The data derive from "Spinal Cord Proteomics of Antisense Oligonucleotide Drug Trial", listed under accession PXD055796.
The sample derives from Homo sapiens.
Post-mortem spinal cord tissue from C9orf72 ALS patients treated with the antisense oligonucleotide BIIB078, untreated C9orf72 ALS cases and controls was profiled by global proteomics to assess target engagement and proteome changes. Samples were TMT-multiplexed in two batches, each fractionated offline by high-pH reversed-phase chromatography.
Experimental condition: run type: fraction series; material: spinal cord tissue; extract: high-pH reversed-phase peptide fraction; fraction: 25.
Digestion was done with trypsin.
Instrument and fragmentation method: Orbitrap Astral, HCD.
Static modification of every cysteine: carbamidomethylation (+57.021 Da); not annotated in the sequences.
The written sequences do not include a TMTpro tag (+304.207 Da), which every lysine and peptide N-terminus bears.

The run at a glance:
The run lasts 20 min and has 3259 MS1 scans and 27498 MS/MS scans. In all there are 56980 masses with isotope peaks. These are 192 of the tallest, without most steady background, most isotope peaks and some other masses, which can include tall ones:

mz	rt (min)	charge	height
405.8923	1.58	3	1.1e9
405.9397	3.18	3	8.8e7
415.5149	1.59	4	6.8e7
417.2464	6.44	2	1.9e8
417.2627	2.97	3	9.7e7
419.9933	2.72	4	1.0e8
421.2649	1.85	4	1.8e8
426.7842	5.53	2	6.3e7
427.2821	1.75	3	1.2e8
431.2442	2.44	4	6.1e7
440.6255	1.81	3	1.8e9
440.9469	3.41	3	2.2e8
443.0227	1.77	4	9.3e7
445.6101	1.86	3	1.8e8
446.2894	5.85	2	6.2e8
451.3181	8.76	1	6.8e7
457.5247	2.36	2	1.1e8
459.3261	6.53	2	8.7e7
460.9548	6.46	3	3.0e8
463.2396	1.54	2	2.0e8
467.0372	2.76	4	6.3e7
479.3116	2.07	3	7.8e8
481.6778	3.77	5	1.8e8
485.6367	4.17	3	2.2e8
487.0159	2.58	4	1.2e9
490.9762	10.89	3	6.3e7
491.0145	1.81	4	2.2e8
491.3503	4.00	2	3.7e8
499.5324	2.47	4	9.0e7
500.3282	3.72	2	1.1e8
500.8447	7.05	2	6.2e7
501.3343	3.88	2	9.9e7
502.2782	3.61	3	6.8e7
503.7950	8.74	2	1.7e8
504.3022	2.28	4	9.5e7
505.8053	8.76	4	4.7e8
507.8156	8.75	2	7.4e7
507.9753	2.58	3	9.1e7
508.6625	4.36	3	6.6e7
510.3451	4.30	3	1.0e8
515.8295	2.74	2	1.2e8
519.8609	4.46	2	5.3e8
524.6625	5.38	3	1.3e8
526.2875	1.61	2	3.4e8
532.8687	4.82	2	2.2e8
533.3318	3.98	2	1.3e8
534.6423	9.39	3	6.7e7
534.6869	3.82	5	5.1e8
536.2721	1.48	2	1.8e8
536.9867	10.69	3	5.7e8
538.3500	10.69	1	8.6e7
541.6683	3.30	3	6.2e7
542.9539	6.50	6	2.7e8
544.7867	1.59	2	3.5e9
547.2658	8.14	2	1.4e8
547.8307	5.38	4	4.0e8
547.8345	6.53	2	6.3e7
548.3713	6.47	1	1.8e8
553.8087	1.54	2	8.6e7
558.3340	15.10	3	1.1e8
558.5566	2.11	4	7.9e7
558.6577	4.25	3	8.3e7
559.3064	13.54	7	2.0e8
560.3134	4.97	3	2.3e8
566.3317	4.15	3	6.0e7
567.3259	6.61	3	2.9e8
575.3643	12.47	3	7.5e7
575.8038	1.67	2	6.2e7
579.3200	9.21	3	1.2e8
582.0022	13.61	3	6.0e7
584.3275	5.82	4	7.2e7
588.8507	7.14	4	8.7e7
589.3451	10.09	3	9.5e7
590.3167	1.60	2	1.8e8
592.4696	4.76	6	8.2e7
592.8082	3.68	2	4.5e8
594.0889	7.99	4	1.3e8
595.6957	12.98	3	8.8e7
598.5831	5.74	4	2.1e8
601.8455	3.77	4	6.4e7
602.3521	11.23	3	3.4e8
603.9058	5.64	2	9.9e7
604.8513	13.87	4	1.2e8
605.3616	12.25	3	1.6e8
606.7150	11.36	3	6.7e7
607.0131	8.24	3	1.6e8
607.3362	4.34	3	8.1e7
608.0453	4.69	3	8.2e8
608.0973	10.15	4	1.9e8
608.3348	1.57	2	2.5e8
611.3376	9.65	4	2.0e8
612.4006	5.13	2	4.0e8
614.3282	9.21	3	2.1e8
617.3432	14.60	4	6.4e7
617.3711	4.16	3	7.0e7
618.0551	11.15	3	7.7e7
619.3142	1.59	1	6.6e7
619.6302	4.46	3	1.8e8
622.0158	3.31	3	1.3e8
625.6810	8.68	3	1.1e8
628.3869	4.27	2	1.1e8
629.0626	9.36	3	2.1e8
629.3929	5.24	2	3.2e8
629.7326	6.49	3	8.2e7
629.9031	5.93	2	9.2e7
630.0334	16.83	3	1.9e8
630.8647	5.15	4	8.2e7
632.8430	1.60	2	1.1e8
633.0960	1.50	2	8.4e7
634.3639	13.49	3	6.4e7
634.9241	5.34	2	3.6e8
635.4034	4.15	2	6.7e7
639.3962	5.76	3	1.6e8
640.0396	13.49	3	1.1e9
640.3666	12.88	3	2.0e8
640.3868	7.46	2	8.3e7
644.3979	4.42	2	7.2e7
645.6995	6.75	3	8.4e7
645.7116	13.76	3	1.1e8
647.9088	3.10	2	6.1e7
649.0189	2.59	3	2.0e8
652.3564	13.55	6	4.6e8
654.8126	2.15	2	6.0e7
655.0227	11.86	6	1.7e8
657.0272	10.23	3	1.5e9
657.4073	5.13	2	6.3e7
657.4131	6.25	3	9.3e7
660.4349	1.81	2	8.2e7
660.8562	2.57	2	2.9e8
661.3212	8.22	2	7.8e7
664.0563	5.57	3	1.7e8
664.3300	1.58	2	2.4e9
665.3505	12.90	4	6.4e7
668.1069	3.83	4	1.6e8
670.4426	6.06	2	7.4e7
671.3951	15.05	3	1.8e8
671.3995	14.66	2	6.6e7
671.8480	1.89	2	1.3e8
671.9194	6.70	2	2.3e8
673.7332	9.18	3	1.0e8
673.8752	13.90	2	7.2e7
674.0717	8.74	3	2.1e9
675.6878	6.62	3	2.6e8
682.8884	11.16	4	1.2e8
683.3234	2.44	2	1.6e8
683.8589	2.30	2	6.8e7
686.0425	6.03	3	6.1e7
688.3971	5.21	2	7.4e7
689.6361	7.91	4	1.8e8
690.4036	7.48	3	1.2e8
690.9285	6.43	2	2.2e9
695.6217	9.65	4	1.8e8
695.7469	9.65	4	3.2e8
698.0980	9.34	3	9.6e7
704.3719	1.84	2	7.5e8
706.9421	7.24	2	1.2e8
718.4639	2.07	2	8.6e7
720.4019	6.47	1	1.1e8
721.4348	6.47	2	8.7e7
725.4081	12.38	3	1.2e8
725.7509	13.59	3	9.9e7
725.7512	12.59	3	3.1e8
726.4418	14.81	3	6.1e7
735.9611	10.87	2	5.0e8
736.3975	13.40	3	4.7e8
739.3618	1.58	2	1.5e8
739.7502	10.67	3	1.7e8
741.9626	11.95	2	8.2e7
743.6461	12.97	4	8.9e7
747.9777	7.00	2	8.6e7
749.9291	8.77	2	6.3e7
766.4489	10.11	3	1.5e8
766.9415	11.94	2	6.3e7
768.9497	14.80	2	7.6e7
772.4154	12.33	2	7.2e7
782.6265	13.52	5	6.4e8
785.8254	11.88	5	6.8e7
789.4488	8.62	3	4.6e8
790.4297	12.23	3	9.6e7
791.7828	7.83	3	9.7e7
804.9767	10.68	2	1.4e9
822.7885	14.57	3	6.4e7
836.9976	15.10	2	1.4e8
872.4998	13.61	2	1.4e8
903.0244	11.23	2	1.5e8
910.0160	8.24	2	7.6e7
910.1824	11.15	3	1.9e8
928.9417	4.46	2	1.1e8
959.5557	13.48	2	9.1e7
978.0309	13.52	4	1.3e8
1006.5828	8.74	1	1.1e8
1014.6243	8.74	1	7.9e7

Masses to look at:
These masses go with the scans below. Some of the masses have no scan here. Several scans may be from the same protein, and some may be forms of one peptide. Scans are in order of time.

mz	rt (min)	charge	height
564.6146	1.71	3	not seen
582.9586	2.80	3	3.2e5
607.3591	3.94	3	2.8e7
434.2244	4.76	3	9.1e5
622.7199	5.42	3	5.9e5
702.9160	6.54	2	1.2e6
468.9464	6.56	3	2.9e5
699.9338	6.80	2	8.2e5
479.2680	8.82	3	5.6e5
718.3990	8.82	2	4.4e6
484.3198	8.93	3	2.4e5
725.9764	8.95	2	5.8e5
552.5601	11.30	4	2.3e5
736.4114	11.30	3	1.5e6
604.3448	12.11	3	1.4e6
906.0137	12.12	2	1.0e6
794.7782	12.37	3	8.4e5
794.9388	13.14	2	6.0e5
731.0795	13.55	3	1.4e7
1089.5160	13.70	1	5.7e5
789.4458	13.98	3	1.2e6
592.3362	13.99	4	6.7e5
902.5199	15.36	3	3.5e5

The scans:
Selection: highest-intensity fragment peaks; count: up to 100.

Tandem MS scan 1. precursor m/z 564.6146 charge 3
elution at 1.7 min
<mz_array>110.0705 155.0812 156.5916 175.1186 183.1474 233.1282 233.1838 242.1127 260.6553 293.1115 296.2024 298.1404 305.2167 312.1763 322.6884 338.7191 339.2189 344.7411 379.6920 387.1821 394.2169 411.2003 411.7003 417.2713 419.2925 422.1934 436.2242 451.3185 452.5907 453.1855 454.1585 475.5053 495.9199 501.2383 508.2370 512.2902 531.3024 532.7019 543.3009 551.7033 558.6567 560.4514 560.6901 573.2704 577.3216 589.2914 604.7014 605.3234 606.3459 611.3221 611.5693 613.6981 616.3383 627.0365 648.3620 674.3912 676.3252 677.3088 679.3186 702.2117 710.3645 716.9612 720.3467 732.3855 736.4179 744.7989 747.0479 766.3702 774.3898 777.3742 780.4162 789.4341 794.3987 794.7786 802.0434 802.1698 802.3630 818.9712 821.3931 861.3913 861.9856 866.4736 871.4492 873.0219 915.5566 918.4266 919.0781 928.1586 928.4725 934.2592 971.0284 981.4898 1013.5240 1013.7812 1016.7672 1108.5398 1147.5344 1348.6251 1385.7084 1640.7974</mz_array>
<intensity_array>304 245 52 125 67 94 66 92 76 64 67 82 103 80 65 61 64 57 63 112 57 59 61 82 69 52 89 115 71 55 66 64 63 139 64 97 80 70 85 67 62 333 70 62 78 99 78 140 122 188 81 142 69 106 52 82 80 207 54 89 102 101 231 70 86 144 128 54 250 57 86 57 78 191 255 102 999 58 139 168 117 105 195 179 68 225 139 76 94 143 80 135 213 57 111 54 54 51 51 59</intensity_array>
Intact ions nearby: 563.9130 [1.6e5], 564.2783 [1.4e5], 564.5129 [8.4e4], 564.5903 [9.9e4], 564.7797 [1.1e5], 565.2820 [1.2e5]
Peptide call: GNEDTPYEAVHR
Conf.: very strong
Ions assigned: imm. H 110.0705, y2^2+ 156.5916, y1 175.1186, y4-17^2+ 233.1282, y2 312.1763, y3-17 394.2169, y7^2+ 436.2242, a3 577.3216, b3 605.3234, y5 611.3221, b4 720.3467, y6 774.3898, b5 821.3931, y7 871.4492

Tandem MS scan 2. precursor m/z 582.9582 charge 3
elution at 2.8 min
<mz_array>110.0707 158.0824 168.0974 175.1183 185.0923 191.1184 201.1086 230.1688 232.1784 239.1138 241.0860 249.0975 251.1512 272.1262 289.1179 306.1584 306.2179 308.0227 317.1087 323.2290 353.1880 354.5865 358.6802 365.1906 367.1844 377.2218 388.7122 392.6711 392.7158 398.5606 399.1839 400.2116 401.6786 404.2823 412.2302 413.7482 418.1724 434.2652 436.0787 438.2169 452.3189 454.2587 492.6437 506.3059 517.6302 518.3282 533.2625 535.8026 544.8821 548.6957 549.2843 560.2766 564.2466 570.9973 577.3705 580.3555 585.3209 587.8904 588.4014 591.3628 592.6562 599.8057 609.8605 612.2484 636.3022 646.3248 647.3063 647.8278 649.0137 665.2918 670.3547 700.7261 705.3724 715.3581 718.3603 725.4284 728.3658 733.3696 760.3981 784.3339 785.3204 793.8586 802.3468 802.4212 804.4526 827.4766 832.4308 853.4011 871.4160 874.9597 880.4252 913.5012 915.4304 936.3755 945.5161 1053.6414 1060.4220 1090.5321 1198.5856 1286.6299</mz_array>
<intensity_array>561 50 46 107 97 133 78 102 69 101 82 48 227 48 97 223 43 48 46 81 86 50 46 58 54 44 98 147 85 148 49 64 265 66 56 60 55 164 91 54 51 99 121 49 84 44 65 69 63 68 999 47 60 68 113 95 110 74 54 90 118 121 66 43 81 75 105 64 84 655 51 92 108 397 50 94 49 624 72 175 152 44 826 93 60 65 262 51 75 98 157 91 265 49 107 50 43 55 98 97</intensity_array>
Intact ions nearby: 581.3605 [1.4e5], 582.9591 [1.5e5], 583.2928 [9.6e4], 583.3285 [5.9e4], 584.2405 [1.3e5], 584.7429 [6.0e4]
Peptide call: Q[Deamidated]DPSVLHTEEMR
Conf.: very strong
Ions assigned: imm. H 110.0707, y1 175.1183, internal PS 185.0923, internal HT 239.1138, internal LH 251.1512, y2 306.1584, y6-18^2+ 392.6711, internal DPSV 399.1839, y6^2+ 401.6786, y3-17 418.1724, b1 434.2652, b2 549.2843, y4 564.2466, y10^2+ 599.8057, b3 646.3248, b9-18^2+ 647.8278, y5 665.2918, a4 705.3724, b4-18 715.3581, b4 733.3696, y6-18 784.3339, y6-17 785.3204, y6 802.3468, b5 832.4308, y7 915.4304, b6 945.5161, y10 1198.5856

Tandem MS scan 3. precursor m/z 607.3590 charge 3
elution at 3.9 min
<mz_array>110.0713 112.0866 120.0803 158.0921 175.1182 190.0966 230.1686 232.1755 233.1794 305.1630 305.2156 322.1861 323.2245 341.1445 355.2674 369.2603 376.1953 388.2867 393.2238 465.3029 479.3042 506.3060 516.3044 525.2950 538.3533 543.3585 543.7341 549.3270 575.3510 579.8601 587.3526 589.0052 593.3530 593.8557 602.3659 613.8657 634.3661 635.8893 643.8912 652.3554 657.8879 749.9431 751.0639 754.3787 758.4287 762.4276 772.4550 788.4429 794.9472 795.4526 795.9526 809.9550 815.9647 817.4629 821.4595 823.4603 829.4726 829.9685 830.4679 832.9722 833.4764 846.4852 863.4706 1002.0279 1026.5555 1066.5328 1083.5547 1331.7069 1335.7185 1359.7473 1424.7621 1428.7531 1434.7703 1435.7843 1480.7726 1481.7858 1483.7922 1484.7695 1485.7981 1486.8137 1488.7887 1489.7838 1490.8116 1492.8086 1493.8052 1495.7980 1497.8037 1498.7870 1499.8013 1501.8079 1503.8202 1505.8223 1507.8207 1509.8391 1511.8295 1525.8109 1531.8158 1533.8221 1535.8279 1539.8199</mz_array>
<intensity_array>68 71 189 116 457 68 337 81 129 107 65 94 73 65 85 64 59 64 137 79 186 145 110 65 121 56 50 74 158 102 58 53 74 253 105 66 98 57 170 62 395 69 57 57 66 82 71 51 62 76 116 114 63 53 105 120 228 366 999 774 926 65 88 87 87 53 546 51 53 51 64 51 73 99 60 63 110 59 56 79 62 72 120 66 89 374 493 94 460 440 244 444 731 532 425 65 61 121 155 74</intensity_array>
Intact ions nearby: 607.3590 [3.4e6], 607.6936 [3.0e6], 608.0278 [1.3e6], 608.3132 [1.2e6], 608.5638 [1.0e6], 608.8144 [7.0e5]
Peptide call: KGYTQQLAFR
Conf.: very strong
Ions assigned: imm. R-17 112.0866, imm. F 120.0803, y1-17 158.0921, y1 175.1182, y2-17 305.1630, tag ion 305.2156, y2 322.1861, b1^2+ 369.2603, y3-17 376.1953, y3 393.2238, b3^2+ 479.3042, y4 506.3060, b5^2+ 593.8557, y5 634.3661, b6^2+ 657.8879, b8^2+ 749.9431, y6 762.4276, y7 863.4706, y9-17 1066.5328, y9 1083.5547

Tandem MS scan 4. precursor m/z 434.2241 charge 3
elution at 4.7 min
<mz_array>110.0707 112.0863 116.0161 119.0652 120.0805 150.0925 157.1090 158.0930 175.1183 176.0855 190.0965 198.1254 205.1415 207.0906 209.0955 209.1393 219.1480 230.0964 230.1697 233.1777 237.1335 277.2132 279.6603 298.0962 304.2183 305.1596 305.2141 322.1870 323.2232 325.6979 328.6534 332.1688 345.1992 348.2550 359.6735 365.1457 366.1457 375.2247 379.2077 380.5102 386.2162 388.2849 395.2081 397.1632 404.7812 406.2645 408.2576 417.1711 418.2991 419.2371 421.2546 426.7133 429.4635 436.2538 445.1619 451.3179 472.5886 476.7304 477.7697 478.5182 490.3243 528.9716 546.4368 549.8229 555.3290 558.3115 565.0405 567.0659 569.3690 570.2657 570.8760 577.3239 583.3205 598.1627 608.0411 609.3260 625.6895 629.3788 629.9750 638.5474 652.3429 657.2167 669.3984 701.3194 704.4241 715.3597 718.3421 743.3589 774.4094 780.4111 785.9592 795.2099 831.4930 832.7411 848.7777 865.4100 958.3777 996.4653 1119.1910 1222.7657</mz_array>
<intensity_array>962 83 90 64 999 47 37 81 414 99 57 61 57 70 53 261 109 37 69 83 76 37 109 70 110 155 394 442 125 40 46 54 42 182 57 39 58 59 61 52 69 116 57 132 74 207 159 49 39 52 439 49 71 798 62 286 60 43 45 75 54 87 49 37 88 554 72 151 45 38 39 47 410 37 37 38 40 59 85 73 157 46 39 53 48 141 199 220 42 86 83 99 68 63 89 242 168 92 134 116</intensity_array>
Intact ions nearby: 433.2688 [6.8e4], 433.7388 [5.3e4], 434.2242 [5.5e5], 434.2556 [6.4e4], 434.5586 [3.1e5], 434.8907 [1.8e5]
Peptide call: MFCHVFR
Conf.: very strong
Ions assigned: imm. H 110.0707, imm. R-17 112.0863, imm. F 120.0805, y1-18 157.1090, y1-17 158.0930, y1 175.1183, internal HV-28 209.1393, internal HV 237.1335, y4^2+ 279.6603, internal CH 298.0962, y2-17 305.1596, tag ion 305.2141, y2 322.1870, y5^2+ 359.6735, internal CHV 397.1632, a1 408.2576, y3 421.2546, b1 436.2538, internal FCH 445.1619, a2 555.3290, y4 558.3115, b2 583.3205, y5-17 701.3194, a3 715.3597, y5 718.3421, y6 865.4100

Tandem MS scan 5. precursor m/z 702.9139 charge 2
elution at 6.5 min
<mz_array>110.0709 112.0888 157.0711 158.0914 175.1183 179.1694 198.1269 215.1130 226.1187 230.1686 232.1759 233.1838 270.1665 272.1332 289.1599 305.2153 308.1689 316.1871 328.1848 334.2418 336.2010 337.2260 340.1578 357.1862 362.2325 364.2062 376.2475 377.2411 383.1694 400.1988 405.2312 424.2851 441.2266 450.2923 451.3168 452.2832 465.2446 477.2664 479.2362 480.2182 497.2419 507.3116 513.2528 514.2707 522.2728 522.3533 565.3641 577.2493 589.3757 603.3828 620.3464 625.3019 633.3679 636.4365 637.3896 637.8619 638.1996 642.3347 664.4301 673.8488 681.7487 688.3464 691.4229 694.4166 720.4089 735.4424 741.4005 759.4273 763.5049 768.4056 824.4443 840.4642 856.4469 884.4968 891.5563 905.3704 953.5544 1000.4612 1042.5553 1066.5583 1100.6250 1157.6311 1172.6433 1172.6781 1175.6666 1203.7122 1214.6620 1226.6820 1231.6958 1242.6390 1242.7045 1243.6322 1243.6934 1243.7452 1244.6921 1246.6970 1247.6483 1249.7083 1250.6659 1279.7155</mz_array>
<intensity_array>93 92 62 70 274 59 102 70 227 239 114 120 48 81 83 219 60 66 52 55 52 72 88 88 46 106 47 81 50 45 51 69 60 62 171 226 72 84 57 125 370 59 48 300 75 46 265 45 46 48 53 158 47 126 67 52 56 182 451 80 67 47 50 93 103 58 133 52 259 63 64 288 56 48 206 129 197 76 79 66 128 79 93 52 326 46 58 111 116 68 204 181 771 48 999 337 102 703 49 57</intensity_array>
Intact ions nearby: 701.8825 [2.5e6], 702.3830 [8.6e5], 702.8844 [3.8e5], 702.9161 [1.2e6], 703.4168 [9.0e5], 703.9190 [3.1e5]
Peptide call: FLVVQPQNR
Conf.: very strong
Ions assigned: y1-17 158.0914, y1 175.1183, y2-17 272.1332, y2 289.1599, tag ion 305.2153, internal PQN 340.1578, y3-17 400.1988, a1 424.2851, b1 452.2832, y4-17 497.2419, y4 514.2707, b2 565.3641, y5-17 625.3019, a3 636.4365, y5 642.3347, b3 664.4301, y6 741.4005, b4 763.5049, y7 840.4642, b5 891.5563, y8 953.5544

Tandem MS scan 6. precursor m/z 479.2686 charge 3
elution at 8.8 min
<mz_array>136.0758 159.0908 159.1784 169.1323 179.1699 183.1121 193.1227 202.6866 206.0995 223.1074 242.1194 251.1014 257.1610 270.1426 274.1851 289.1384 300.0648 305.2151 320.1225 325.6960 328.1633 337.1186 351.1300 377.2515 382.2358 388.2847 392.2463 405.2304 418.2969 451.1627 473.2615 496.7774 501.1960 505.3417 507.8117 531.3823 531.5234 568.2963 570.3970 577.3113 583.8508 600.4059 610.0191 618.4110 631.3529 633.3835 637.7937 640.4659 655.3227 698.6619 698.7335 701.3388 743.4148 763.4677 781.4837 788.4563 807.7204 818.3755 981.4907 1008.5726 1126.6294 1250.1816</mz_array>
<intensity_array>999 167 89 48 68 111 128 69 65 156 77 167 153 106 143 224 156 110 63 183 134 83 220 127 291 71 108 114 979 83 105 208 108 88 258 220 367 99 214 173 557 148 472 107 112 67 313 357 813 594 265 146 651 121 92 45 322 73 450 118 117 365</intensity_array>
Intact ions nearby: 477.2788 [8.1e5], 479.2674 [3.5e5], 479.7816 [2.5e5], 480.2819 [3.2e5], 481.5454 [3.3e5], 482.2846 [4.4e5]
Peptide call: LISYSYMVR
Conf.: very strong
Ions assigned: imm. Y 136.0758, y2-17 257.1610, y2 274.1851, tag ion 305.2151, y5^2+ 328.1633, y3 405.2304, b1 418.2969, parent-18^3+ 473.2615, internal SYSY 501.1960, b2 531.3823, y4 568.2963, b3-18 600.4059, b3 618.4110, y5 655.3227, b4-18 763.4677, b4 781.4837, y6 818.3755

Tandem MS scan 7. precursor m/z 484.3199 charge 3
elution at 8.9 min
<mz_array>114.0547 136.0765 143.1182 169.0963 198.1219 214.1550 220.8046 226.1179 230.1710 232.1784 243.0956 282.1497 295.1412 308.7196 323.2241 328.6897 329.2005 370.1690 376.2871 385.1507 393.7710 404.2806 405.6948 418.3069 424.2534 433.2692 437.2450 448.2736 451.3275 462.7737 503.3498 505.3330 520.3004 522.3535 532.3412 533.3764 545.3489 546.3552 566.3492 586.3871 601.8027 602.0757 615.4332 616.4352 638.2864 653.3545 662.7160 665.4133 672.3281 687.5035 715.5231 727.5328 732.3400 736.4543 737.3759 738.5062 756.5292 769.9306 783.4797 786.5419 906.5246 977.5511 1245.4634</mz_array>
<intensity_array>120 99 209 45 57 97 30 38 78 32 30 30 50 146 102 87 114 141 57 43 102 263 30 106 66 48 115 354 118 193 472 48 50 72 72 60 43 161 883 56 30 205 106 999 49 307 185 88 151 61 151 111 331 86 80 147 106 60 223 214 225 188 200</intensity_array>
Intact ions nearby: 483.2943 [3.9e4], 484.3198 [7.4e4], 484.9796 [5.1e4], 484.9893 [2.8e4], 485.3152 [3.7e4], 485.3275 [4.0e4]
Peptide call: VVLVAVDK
Conf.: very strong
Ions assigned: a1 376.2871, b1 404.2806, y1 451.3275, b2 503.3498, y2 566.3492, b3 616.4352, y3 665.4133, y4 736.4543, b5 786.5419

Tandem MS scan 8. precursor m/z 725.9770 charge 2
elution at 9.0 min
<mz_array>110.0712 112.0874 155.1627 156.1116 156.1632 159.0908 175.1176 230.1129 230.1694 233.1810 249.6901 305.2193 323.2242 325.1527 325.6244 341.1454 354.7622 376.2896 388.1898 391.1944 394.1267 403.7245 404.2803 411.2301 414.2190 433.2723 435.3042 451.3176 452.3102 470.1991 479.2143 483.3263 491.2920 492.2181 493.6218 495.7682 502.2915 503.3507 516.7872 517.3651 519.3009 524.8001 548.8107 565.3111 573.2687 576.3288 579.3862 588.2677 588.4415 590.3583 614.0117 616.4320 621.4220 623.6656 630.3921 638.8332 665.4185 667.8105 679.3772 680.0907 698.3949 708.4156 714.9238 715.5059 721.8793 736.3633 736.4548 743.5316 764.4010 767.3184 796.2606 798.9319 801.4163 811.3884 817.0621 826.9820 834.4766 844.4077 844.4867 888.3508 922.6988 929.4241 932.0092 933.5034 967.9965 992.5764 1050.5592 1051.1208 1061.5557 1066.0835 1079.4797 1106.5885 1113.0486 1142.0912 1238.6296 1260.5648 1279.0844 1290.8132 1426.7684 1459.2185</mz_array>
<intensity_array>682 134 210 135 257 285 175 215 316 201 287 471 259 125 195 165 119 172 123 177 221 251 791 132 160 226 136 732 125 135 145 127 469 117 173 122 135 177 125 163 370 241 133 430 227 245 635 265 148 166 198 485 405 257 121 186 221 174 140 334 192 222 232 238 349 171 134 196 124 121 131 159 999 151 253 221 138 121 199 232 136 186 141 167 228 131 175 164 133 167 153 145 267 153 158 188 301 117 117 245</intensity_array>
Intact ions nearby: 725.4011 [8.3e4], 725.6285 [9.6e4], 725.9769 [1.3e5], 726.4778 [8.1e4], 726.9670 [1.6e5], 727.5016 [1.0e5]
The same neutral mass as scan 7, at another charge and at about the same time. The peaks in common include that scan's b1, b2, b3, y1, y3 and y4.
Peptide call: VVLVAVDK
Conf.: strong
Ions assigned: a1 376.2896, b1 404.2803, y1 451.3176, b2 503.3507, a3 588.4415, b3 616.4320, y3 665.4185, b4 715.5059, y4 736.4548

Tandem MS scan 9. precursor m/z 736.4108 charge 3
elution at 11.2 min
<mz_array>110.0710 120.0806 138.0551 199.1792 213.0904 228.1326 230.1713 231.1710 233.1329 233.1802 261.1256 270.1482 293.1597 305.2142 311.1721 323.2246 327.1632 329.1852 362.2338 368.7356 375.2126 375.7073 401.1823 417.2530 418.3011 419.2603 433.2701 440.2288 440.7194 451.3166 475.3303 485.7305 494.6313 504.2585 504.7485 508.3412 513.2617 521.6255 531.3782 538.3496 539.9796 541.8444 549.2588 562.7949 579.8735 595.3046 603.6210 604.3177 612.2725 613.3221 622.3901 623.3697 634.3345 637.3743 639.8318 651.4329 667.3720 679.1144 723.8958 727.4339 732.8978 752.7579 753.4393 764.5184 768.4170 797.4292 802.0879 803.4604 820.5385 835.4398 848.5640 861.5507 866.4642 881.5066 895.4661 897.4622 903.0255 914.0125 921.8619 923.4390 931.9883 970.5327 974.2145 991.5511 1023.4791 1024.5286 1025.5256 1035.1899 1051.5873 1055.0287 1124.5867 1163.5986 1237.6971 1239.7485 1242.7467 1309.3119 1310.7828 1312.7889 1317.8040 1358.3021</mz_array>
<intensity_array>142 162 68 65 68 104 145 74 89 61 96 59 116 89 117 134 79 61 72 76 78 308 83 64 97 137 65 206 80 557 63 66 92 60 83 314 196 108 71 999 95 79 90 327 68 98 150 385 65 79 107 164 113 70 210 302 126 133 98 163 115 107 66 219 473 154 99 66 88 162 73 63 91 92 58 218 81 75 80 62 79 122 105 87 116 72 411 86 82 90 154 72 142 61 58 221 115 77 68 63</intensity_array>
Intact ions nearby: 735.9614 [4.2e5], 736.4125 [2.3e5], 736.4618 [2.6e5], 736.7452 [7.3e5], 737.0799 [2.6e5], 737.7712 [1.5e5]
Peptide call: NFTTEQVTAM[Oxidation]LLSK
Conf.: very strong
Ions assigned: imm. F 120.0806, tag ion 305.2142, b1 419.2603, y1 451.3166, y2 538.3496, y3 651.4329, b3 667.3720, y4 764.5184, b4 768.4170, b5 897.4622, b6 1025.5256, b7 1124.5867, y9 1310.7828

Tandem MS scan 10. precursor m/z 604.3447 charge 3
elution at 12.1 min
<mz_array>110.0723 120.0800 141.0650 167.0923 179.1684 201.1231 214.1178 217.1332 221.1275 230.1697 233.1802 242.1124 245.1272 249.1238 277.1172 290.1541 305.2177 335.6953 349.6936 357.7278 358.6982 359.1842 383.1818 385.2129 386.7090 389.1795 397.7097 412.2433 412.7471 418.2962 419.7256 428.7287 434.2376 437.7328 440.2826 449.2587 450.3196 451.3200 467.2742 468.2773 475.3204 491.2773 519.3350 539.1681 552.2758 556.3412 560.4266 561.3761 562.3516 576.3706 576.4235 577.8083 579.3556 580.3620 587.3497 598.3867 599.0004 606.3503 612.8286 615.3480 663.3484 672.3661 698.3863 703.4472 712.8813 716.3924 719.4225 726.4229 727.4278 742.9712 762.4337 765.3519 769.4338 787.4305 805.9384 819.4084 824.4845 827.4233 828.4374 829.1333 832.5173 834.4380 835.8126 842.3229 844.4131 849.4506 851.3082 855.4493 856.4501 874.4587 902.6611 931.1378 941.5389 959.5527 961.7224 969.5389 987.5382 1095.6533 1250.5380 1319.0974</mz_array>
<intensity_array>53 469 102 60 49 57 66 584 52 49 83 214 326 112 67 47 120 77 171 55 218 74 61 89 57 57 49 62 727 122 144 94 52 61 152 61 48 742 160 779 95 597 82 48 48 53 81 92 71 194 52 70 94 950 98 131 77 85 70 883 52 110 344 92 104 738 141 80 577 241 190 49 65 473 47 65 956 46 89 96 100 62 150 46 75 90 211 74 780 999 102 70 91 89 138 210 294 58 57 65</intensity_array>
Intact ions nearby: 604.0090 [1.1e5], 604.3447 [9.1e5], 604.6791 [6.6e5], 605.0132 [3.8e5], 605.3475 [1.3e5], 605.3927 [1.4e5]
Peptide call: YFTASLPFEK
Conf.: very strong
Ions assigned: imm. F 120.0800, internal SL 201.1231, internal PF-28 217.1332, internal FT-28 221.1275, internal PF 245.1272, internal FT 249.1238, internal FE 277.1172, y4^2+ 412.7471, a1 440.2826, y1 451.3200, b1 468.2773, y2-18 562.3516, y2 580.3620, a2 587.3497, b2 615.3480, b3-18 698.3863, b3 716.3924, y3 727.4278, b4 787.4305, y4 824.4845, b5-18 856.4501, b5 874.4587, a6 959.5527, b6-18 969.5389, b6 987.5382, y7 1095.6533

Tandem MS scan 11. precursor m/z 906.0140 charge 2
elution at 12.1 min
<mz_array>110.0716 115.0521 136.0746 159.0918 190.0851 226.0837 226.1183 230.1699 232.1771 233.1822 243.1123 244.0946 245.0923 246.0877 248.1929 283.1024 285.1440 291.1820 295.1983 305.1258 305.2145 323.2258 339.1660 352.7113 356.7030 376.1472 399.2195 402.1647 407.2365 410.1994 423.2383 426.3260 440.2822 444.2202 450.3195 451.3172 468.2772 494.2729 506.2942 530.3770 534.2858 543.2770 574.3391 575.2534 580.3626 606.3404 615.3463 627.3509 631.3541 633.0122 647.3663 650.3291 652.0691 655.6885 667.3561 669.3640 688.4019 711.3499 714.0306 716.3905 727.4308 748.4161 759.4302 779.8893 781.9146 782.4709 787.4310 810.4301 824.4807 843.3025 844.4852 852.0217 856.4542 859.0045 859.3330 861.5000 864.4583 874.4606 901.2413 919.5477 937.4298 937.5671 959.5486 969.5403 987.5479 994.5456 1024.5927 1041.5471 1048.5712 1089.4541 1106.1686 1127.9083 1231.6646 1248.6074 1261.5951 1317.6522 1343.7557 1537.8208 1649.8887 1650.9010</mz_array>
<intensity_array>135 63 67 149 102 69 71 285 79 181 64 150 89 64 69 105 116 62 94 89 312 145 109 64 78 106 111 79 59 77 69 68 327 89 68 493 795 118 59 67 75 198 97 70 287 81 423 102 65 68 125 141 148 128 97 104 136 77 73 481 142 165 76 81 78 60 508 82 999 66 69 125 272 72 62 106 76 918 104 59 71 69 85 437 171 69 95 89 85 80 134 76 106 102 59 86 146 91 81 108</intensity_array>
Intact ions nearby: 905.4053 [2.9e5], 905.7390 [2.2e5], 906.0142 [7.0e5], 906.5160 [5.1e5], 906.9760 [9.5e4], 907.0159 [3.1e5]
The same neutral mass as scan 10, at another charge and at about the same time. The peaks in common include scan 10's b3, b4, b5, b6, y1, y2, y3 and y4.
Peptide call: YFTASLPFEK
Conf.: very strong
Ions assigned: imm. Y 136.0746, tag ion 305.2145, a1 440.2822, y1 451.3172, b1 468.2772, y2 580.3626, b2 615.3463, a3 688.4019, b3 716.3905, y3 727.4308, a4 759.4302, b4 787.4310, y4 824.4807, b5-18 856.4542, b5 874.4606, y5-18 919.5477, y5 937.5671, a6 959.5486, b6-18 969.5403, b6 987.5479, y6 1024.5927, b8 1231.6646, y9 1343.7557

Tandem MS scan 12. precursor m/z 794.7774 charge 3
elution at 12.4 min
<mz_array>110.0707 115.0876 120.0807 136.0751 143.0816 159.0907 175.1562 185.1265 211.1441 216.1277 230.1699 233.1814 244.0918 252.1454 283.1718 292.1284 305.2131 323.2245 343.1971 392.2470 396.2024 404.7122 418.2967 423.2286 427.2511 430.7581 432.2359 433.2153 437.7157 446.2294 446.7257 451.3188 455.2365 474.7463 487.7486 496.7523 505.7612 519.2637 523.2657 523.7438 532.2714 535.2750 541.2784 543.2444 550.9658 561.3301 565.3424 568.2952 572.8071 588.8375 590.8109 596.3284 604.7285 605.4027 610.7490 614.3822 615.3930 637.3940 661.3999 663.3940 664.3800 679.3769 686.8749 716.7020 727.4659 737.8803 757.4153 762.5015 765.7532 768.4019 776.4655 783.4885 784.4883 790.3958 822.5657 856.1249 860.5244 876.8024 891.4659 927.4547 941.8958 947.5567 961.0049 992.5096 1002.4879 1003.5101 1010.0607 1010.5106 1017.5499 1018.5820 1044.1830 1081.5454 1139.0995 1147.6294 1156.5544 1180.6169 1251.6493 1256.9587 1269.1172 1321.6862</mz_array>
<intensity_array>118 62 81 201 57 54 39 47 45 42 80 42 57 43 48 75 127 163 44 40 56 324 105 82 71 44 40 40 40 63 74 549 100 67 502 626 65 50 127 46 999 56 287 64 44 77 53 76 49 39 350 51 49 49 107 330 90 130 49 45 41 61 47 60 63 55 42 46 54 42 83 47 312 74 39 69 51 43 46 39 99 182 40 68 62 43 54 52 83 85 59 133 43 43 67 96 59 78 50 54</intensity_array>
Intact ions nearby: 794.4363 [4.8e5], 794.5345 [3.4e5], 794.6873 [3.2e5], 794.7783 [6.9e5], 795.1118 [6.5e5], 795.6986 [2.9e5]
Peptide call: LM[Oxidation]NETTAVALAYGIYK
Conf.: very strong
Ions assigned: imm. Y 136.0751, internal AYG 292.1284, tag ion 305.2131, internal TAVA 343.1971, b1 418.2967, y1 451.3188, y2 614.3822, b3 679.3769, y3 727.4659, y4 784.4883, y5 947.5567, b6-18 992.5096, b6 1010.5106, b7-64 1017.5499, y6 1018.5820, b7 1081.5454, b8 1180.6169, b9 1251.6493

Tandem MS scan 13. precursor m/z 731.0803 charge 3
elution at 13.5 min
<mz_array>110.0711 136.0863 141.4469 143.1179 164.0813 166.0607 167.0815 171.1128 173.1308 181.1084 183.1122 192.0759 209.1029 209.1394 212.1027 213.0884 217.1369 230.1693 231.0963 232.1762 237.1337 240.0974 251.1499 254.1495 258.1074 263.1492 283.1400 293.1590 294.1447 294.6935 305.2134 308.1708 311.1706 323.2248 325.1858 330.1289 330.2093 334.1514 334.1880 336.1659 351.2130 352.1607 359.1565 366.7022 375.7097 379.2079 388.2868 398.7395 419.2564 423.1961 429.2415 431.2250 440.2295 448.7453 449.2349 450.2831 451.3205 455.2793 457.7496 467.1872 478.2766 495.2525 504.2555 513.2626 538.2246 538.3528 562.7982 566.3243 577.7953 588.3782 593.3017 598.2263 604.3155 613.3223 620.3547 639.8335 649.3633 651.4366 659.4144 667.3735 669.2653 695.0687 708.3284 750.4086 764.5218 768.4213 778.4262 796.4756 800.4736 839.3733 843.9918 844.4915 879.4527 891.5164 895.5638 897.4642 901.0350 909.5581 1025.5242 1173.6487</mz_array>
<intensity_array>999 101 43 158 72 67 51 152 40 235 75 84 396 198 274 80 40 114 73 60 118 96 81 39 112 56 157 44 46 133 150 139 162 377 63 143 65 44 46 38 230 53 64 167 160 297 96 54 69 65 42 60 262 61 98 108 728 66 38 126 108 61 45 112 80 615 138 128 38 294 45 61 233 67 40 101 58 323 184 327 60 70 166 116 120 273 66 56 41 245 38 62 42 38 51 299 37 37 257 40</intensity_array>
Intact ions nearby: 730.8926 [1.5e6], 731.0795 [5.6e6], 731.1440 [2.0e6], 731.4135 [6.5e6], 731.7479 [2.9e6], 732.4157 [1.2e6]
Relative to scan 9, the neutral mass is about 15.99 Da lighter. Recurring here: scan 9's b3, b4, b5, b6, y1, y2, y3 and y4.
Peptide call: NFTTEQVTAMLLSK
Conf.: very strong
Ions assigned: tag ion 305.2134, internal TEQ 359.1565, b1 419.2564, y1 451.3205, y2 538.3528, b2 566.3243, b3-18 649.3633, y3 651.4366, b3 667.3735, b4-18 750.4086, y4 764.5218, b4 768.4213, b5-18 879.4527, y5 895.5638, b5 897.4642, b6 1025.5242

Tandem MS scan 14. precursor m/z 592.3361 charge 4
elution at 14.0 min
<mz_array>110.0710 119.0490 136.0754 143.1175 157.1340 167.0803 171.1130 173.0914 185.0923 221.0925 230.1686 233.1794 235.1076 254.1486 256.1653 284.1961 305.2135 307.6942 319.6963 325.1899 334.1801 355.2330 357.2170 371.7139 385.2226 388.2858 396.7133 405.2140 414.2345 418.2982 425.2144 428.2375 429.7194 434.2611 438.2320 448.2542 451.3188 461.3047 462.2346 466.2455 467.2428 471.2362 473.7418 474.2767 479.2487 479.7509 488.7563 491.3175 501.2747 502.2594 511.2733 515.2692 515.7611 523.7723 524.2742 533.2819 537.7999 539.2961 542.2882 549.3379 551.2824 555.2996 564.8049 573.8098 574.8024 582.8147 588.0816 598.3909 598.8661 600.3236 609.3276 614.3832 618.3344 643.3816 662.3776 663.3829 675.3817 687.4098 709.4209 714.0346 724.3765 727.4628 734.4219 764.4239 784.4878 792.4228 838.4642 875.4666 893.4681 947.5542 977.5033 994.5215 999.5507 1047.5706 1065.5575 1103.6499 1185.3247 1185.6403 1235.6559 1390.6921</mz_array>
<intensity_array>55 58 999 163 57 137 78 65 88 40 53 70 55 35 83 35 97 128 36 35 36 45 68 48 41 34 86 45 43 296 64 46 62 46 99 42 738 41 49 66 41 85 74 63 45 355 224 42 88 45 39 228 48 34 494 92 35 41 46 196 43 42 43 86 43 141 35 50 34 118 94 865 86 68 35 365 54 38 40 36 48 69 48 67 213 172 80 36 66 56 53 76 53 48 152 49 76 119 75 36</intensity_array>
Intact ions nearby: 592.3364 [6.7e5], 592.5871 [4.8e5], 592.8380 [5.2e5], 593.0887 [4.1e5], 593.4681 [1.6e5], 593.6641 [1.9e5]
Relative to scan 12, this peptide measures about 16.00 Da lighter. The peaks in common include scan 12's b1, y1, y2, y3, y4 and y5. Moved by the same mass: scan 12's b3 to 663.3829, b6 to 994.5215, b7 to 1065.5575, b9 to 1235.6559.
Peptide call: LMNETTAVALAYGIYK
Conf.: very strong
Ions assigned: imm. Y 136.0754, internal AV-28 143.1175, internal AV 171.1130, internal TA 173.0914, internal YG 221.0925, internal AY 235.1076, internal ALA 256.1653, internal VAL 284.1961, tag ion 305.2135, y2^2+ 307.6942, internal AVAL 355.2330, internal LAYG 405.2140, b1 418.2982, y1 451.3188, y5^2+ 474.2767, b2 549.3379, parent-17^4+ 588.0816, y2 614.3832, b3 663.3829, y3 727.4628, a4 764.4239, y4 784.4878, b4 792.4228, b5-18 875.4666, b5 893.4681, y5 947.5542, b6-17 977.5033, b6 994.5215, b7 1065.5575, b9 1235.6559

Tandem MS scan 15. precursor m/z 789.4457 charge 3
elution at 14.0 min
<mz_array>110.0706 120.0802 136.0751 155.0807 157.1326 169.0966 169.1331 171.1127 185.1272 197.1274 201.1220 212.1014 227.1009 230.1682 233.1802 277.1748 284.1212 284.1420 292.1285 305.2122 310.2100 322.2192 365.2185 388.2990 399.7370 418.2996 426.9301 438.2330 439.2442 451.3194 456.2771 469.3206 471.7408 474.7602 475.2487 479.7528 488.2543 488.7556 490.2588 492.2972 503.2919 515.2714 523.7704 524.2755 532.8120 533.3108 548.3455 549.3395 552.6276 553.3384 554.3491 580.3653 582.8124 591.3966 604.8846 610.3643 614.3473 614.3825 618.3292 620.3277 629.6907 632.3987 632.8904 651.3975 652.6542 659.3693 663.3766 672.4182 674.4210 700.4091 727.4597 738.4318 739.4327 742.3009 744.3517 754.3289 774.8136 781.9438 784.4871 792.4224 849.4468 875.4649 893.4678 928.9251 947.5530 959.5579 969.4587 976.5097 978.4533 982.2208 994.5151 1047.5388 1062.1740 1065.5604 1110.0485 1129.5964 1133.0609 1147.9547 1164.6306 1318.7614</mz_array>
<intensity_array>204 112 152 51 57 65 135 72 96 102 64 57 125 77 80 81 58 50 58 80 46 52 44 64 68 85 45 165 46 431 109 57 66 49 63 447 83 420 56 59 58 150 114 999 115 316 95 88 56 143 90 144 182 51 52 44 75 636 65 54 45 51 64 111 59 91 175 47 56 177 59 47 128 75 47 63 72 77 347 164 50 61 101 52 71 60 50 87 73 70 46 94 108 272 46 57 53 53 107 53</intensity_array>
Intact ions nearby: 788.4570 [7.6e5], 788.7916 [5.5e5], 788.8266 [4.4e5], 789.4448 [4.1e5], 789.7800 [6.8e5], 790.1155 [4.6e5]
Same neutral mass as scan 14, at another charge and at about the same time. The peaks in common include scan 14's b5, b6, b7, y1, y2, y3, y4 and y5.
Peptide call: LMNETTAVALAYGIYK
Conf.: very strong
Ions assigned: imm. Y 136.0751, internal AYG 292.1285, tag ion 305.2122, b1 418.2996, y1 451.3194, b2 549.3395, y2 614.3825, y9^2+ 651.3975, b3 663.3766, y3 727.4597, y4 784.4871, b4 792.4224, b5-18 875.4649, b5 893.4678, y5 947.5530, b6-18 976.5097, b6 994.5151, b7-18 1047.5388, b7 1065.5604, b8 1164.6306

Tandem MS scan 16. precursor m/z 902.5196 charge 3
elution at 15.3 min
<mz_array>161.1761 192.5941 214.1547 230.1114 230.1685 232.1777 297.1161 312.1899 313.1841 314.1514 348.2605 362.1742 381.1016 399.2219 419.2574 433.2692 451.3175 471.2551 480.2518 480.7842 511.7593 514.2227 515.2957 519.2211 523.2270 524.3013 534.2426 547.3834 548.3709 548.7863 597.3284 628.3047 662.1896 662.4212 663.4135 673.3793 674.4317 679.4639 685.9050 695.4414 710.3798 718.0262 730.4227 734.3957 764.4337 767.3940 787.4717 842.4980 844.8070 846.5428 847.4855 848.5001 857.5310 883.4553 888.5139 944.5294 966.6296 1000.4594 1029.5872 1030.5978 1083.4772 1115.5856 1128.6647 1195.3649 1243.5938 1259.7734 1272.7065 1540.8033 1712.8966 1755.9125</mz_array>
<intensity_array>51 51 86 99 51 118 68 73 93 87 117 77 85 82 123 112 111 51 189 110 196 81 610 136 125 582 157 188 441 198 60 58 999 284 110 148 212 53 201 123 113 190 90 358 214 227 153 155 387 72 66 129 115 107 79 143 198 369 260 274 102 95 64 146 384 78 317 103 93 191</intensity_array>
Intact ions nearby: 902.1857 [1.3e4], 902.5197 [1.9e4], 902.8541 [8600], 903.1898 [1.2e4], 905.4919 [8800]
Peptide call: QVSDLISVLREAN[Deamidated]QAINPK picked at isotope +1
Conf.: weak
Runners-up: QVSDLISVLREANQ[Deamidated]AINPK picked at isotope +1 [very weak]
Ions assigned, taking the likeliest candidate: b1 433.2692, y1 451.3175, y2 548.3709, y3 662.4212, b4 734.3957, b11-17^2+ 764.4337, y5 846.5428, b5 847.4855, b7-18 1029.5872, b7-18 M+1 1030.5978, b8-18 1128.6647, b9 1259.7734

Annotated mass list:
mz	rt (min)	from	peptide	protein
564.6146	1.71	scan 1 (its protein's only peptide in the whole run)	GNEDTPYEAVHR	HSD3B7 (rests on one peptide)
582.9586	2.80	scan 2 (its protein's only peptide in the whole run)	Q[Deamidated]DPSVLHTEEMR	ST13P5 (or a close relative) (rests on one peptide)
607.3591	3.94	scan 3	KGYTQQLAFR	C3
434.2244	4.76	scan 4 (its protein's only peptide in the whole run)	MFCHVFR	HACE1 (rests on one peptide)
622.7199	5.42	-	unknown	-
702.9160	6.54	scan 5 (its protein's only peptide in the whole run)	FLVVQPQNR	PHKG1 (rests on one peptide)
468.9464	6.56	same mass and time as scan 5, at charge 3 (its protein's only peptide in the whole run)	FLVVQPQNR	PHKG1 (rests on one peptide)
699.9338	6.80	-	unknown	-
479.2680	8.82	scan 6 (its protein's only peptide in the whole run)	LISYSYMVR	EPHX1 (rests on one peptide)
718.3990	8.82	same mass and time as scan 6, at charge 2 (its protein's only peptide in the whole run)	LISYSYMVR	EPHX1 (rests on one peptide)
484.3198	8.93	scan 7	VVLVAVDK	C3
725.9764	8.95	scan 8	VVLVAVDK	C3
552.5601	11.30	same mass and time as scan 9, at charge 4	NFTTEQVTAM[Oxidation]LLSK	HSPA4
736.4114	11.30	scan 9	NFTTEQVTAM[Oxidation]LLSK	HSPA4
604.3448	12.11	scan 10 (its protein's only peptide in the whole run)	YFTASLPFEK	ITGAX (rests on one peptide)
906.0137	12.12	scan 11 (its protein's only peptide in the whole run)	YFTASLPFEK	ITGAX (rests on one peptide)
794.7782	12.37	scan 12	LM[Oxidation]NETTAVALAYGIYK	HSPA4 (or a close relative)
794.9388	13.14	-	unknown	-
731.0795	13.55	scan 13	NFTTEQVTAMLLSK	HSPA4
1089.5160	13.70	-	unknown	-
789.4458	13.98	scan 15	LMNETTAVALAYGIYK	HSPA4 (or a close relative)
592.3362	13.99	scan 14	LMNETTAVALAYGIYK	HSPA4 (or a close relative)
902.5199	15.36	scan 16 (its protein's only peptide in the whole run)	QVSDLISVLREAN[Deamidated]QAINPK picked at isotope +1 (uncertain)	DDX5, if the peptide is right (rests on one peptide)

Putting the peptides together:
- Scans 3, 7 and 8: 2 peptides of Complement C3 (C3, P01024). These scans cover residues 593-600 and 1051-1060 of its 1663 residues.
- Scans 9, 12, 13, 14 and 15: 2 peptides of Heat shock 70 kDa protein 4 (HSPA4, P34932). These scans cover residues 111-124 and 170-185 of its 840 residues. 1 of the peptides could also come from a close relative.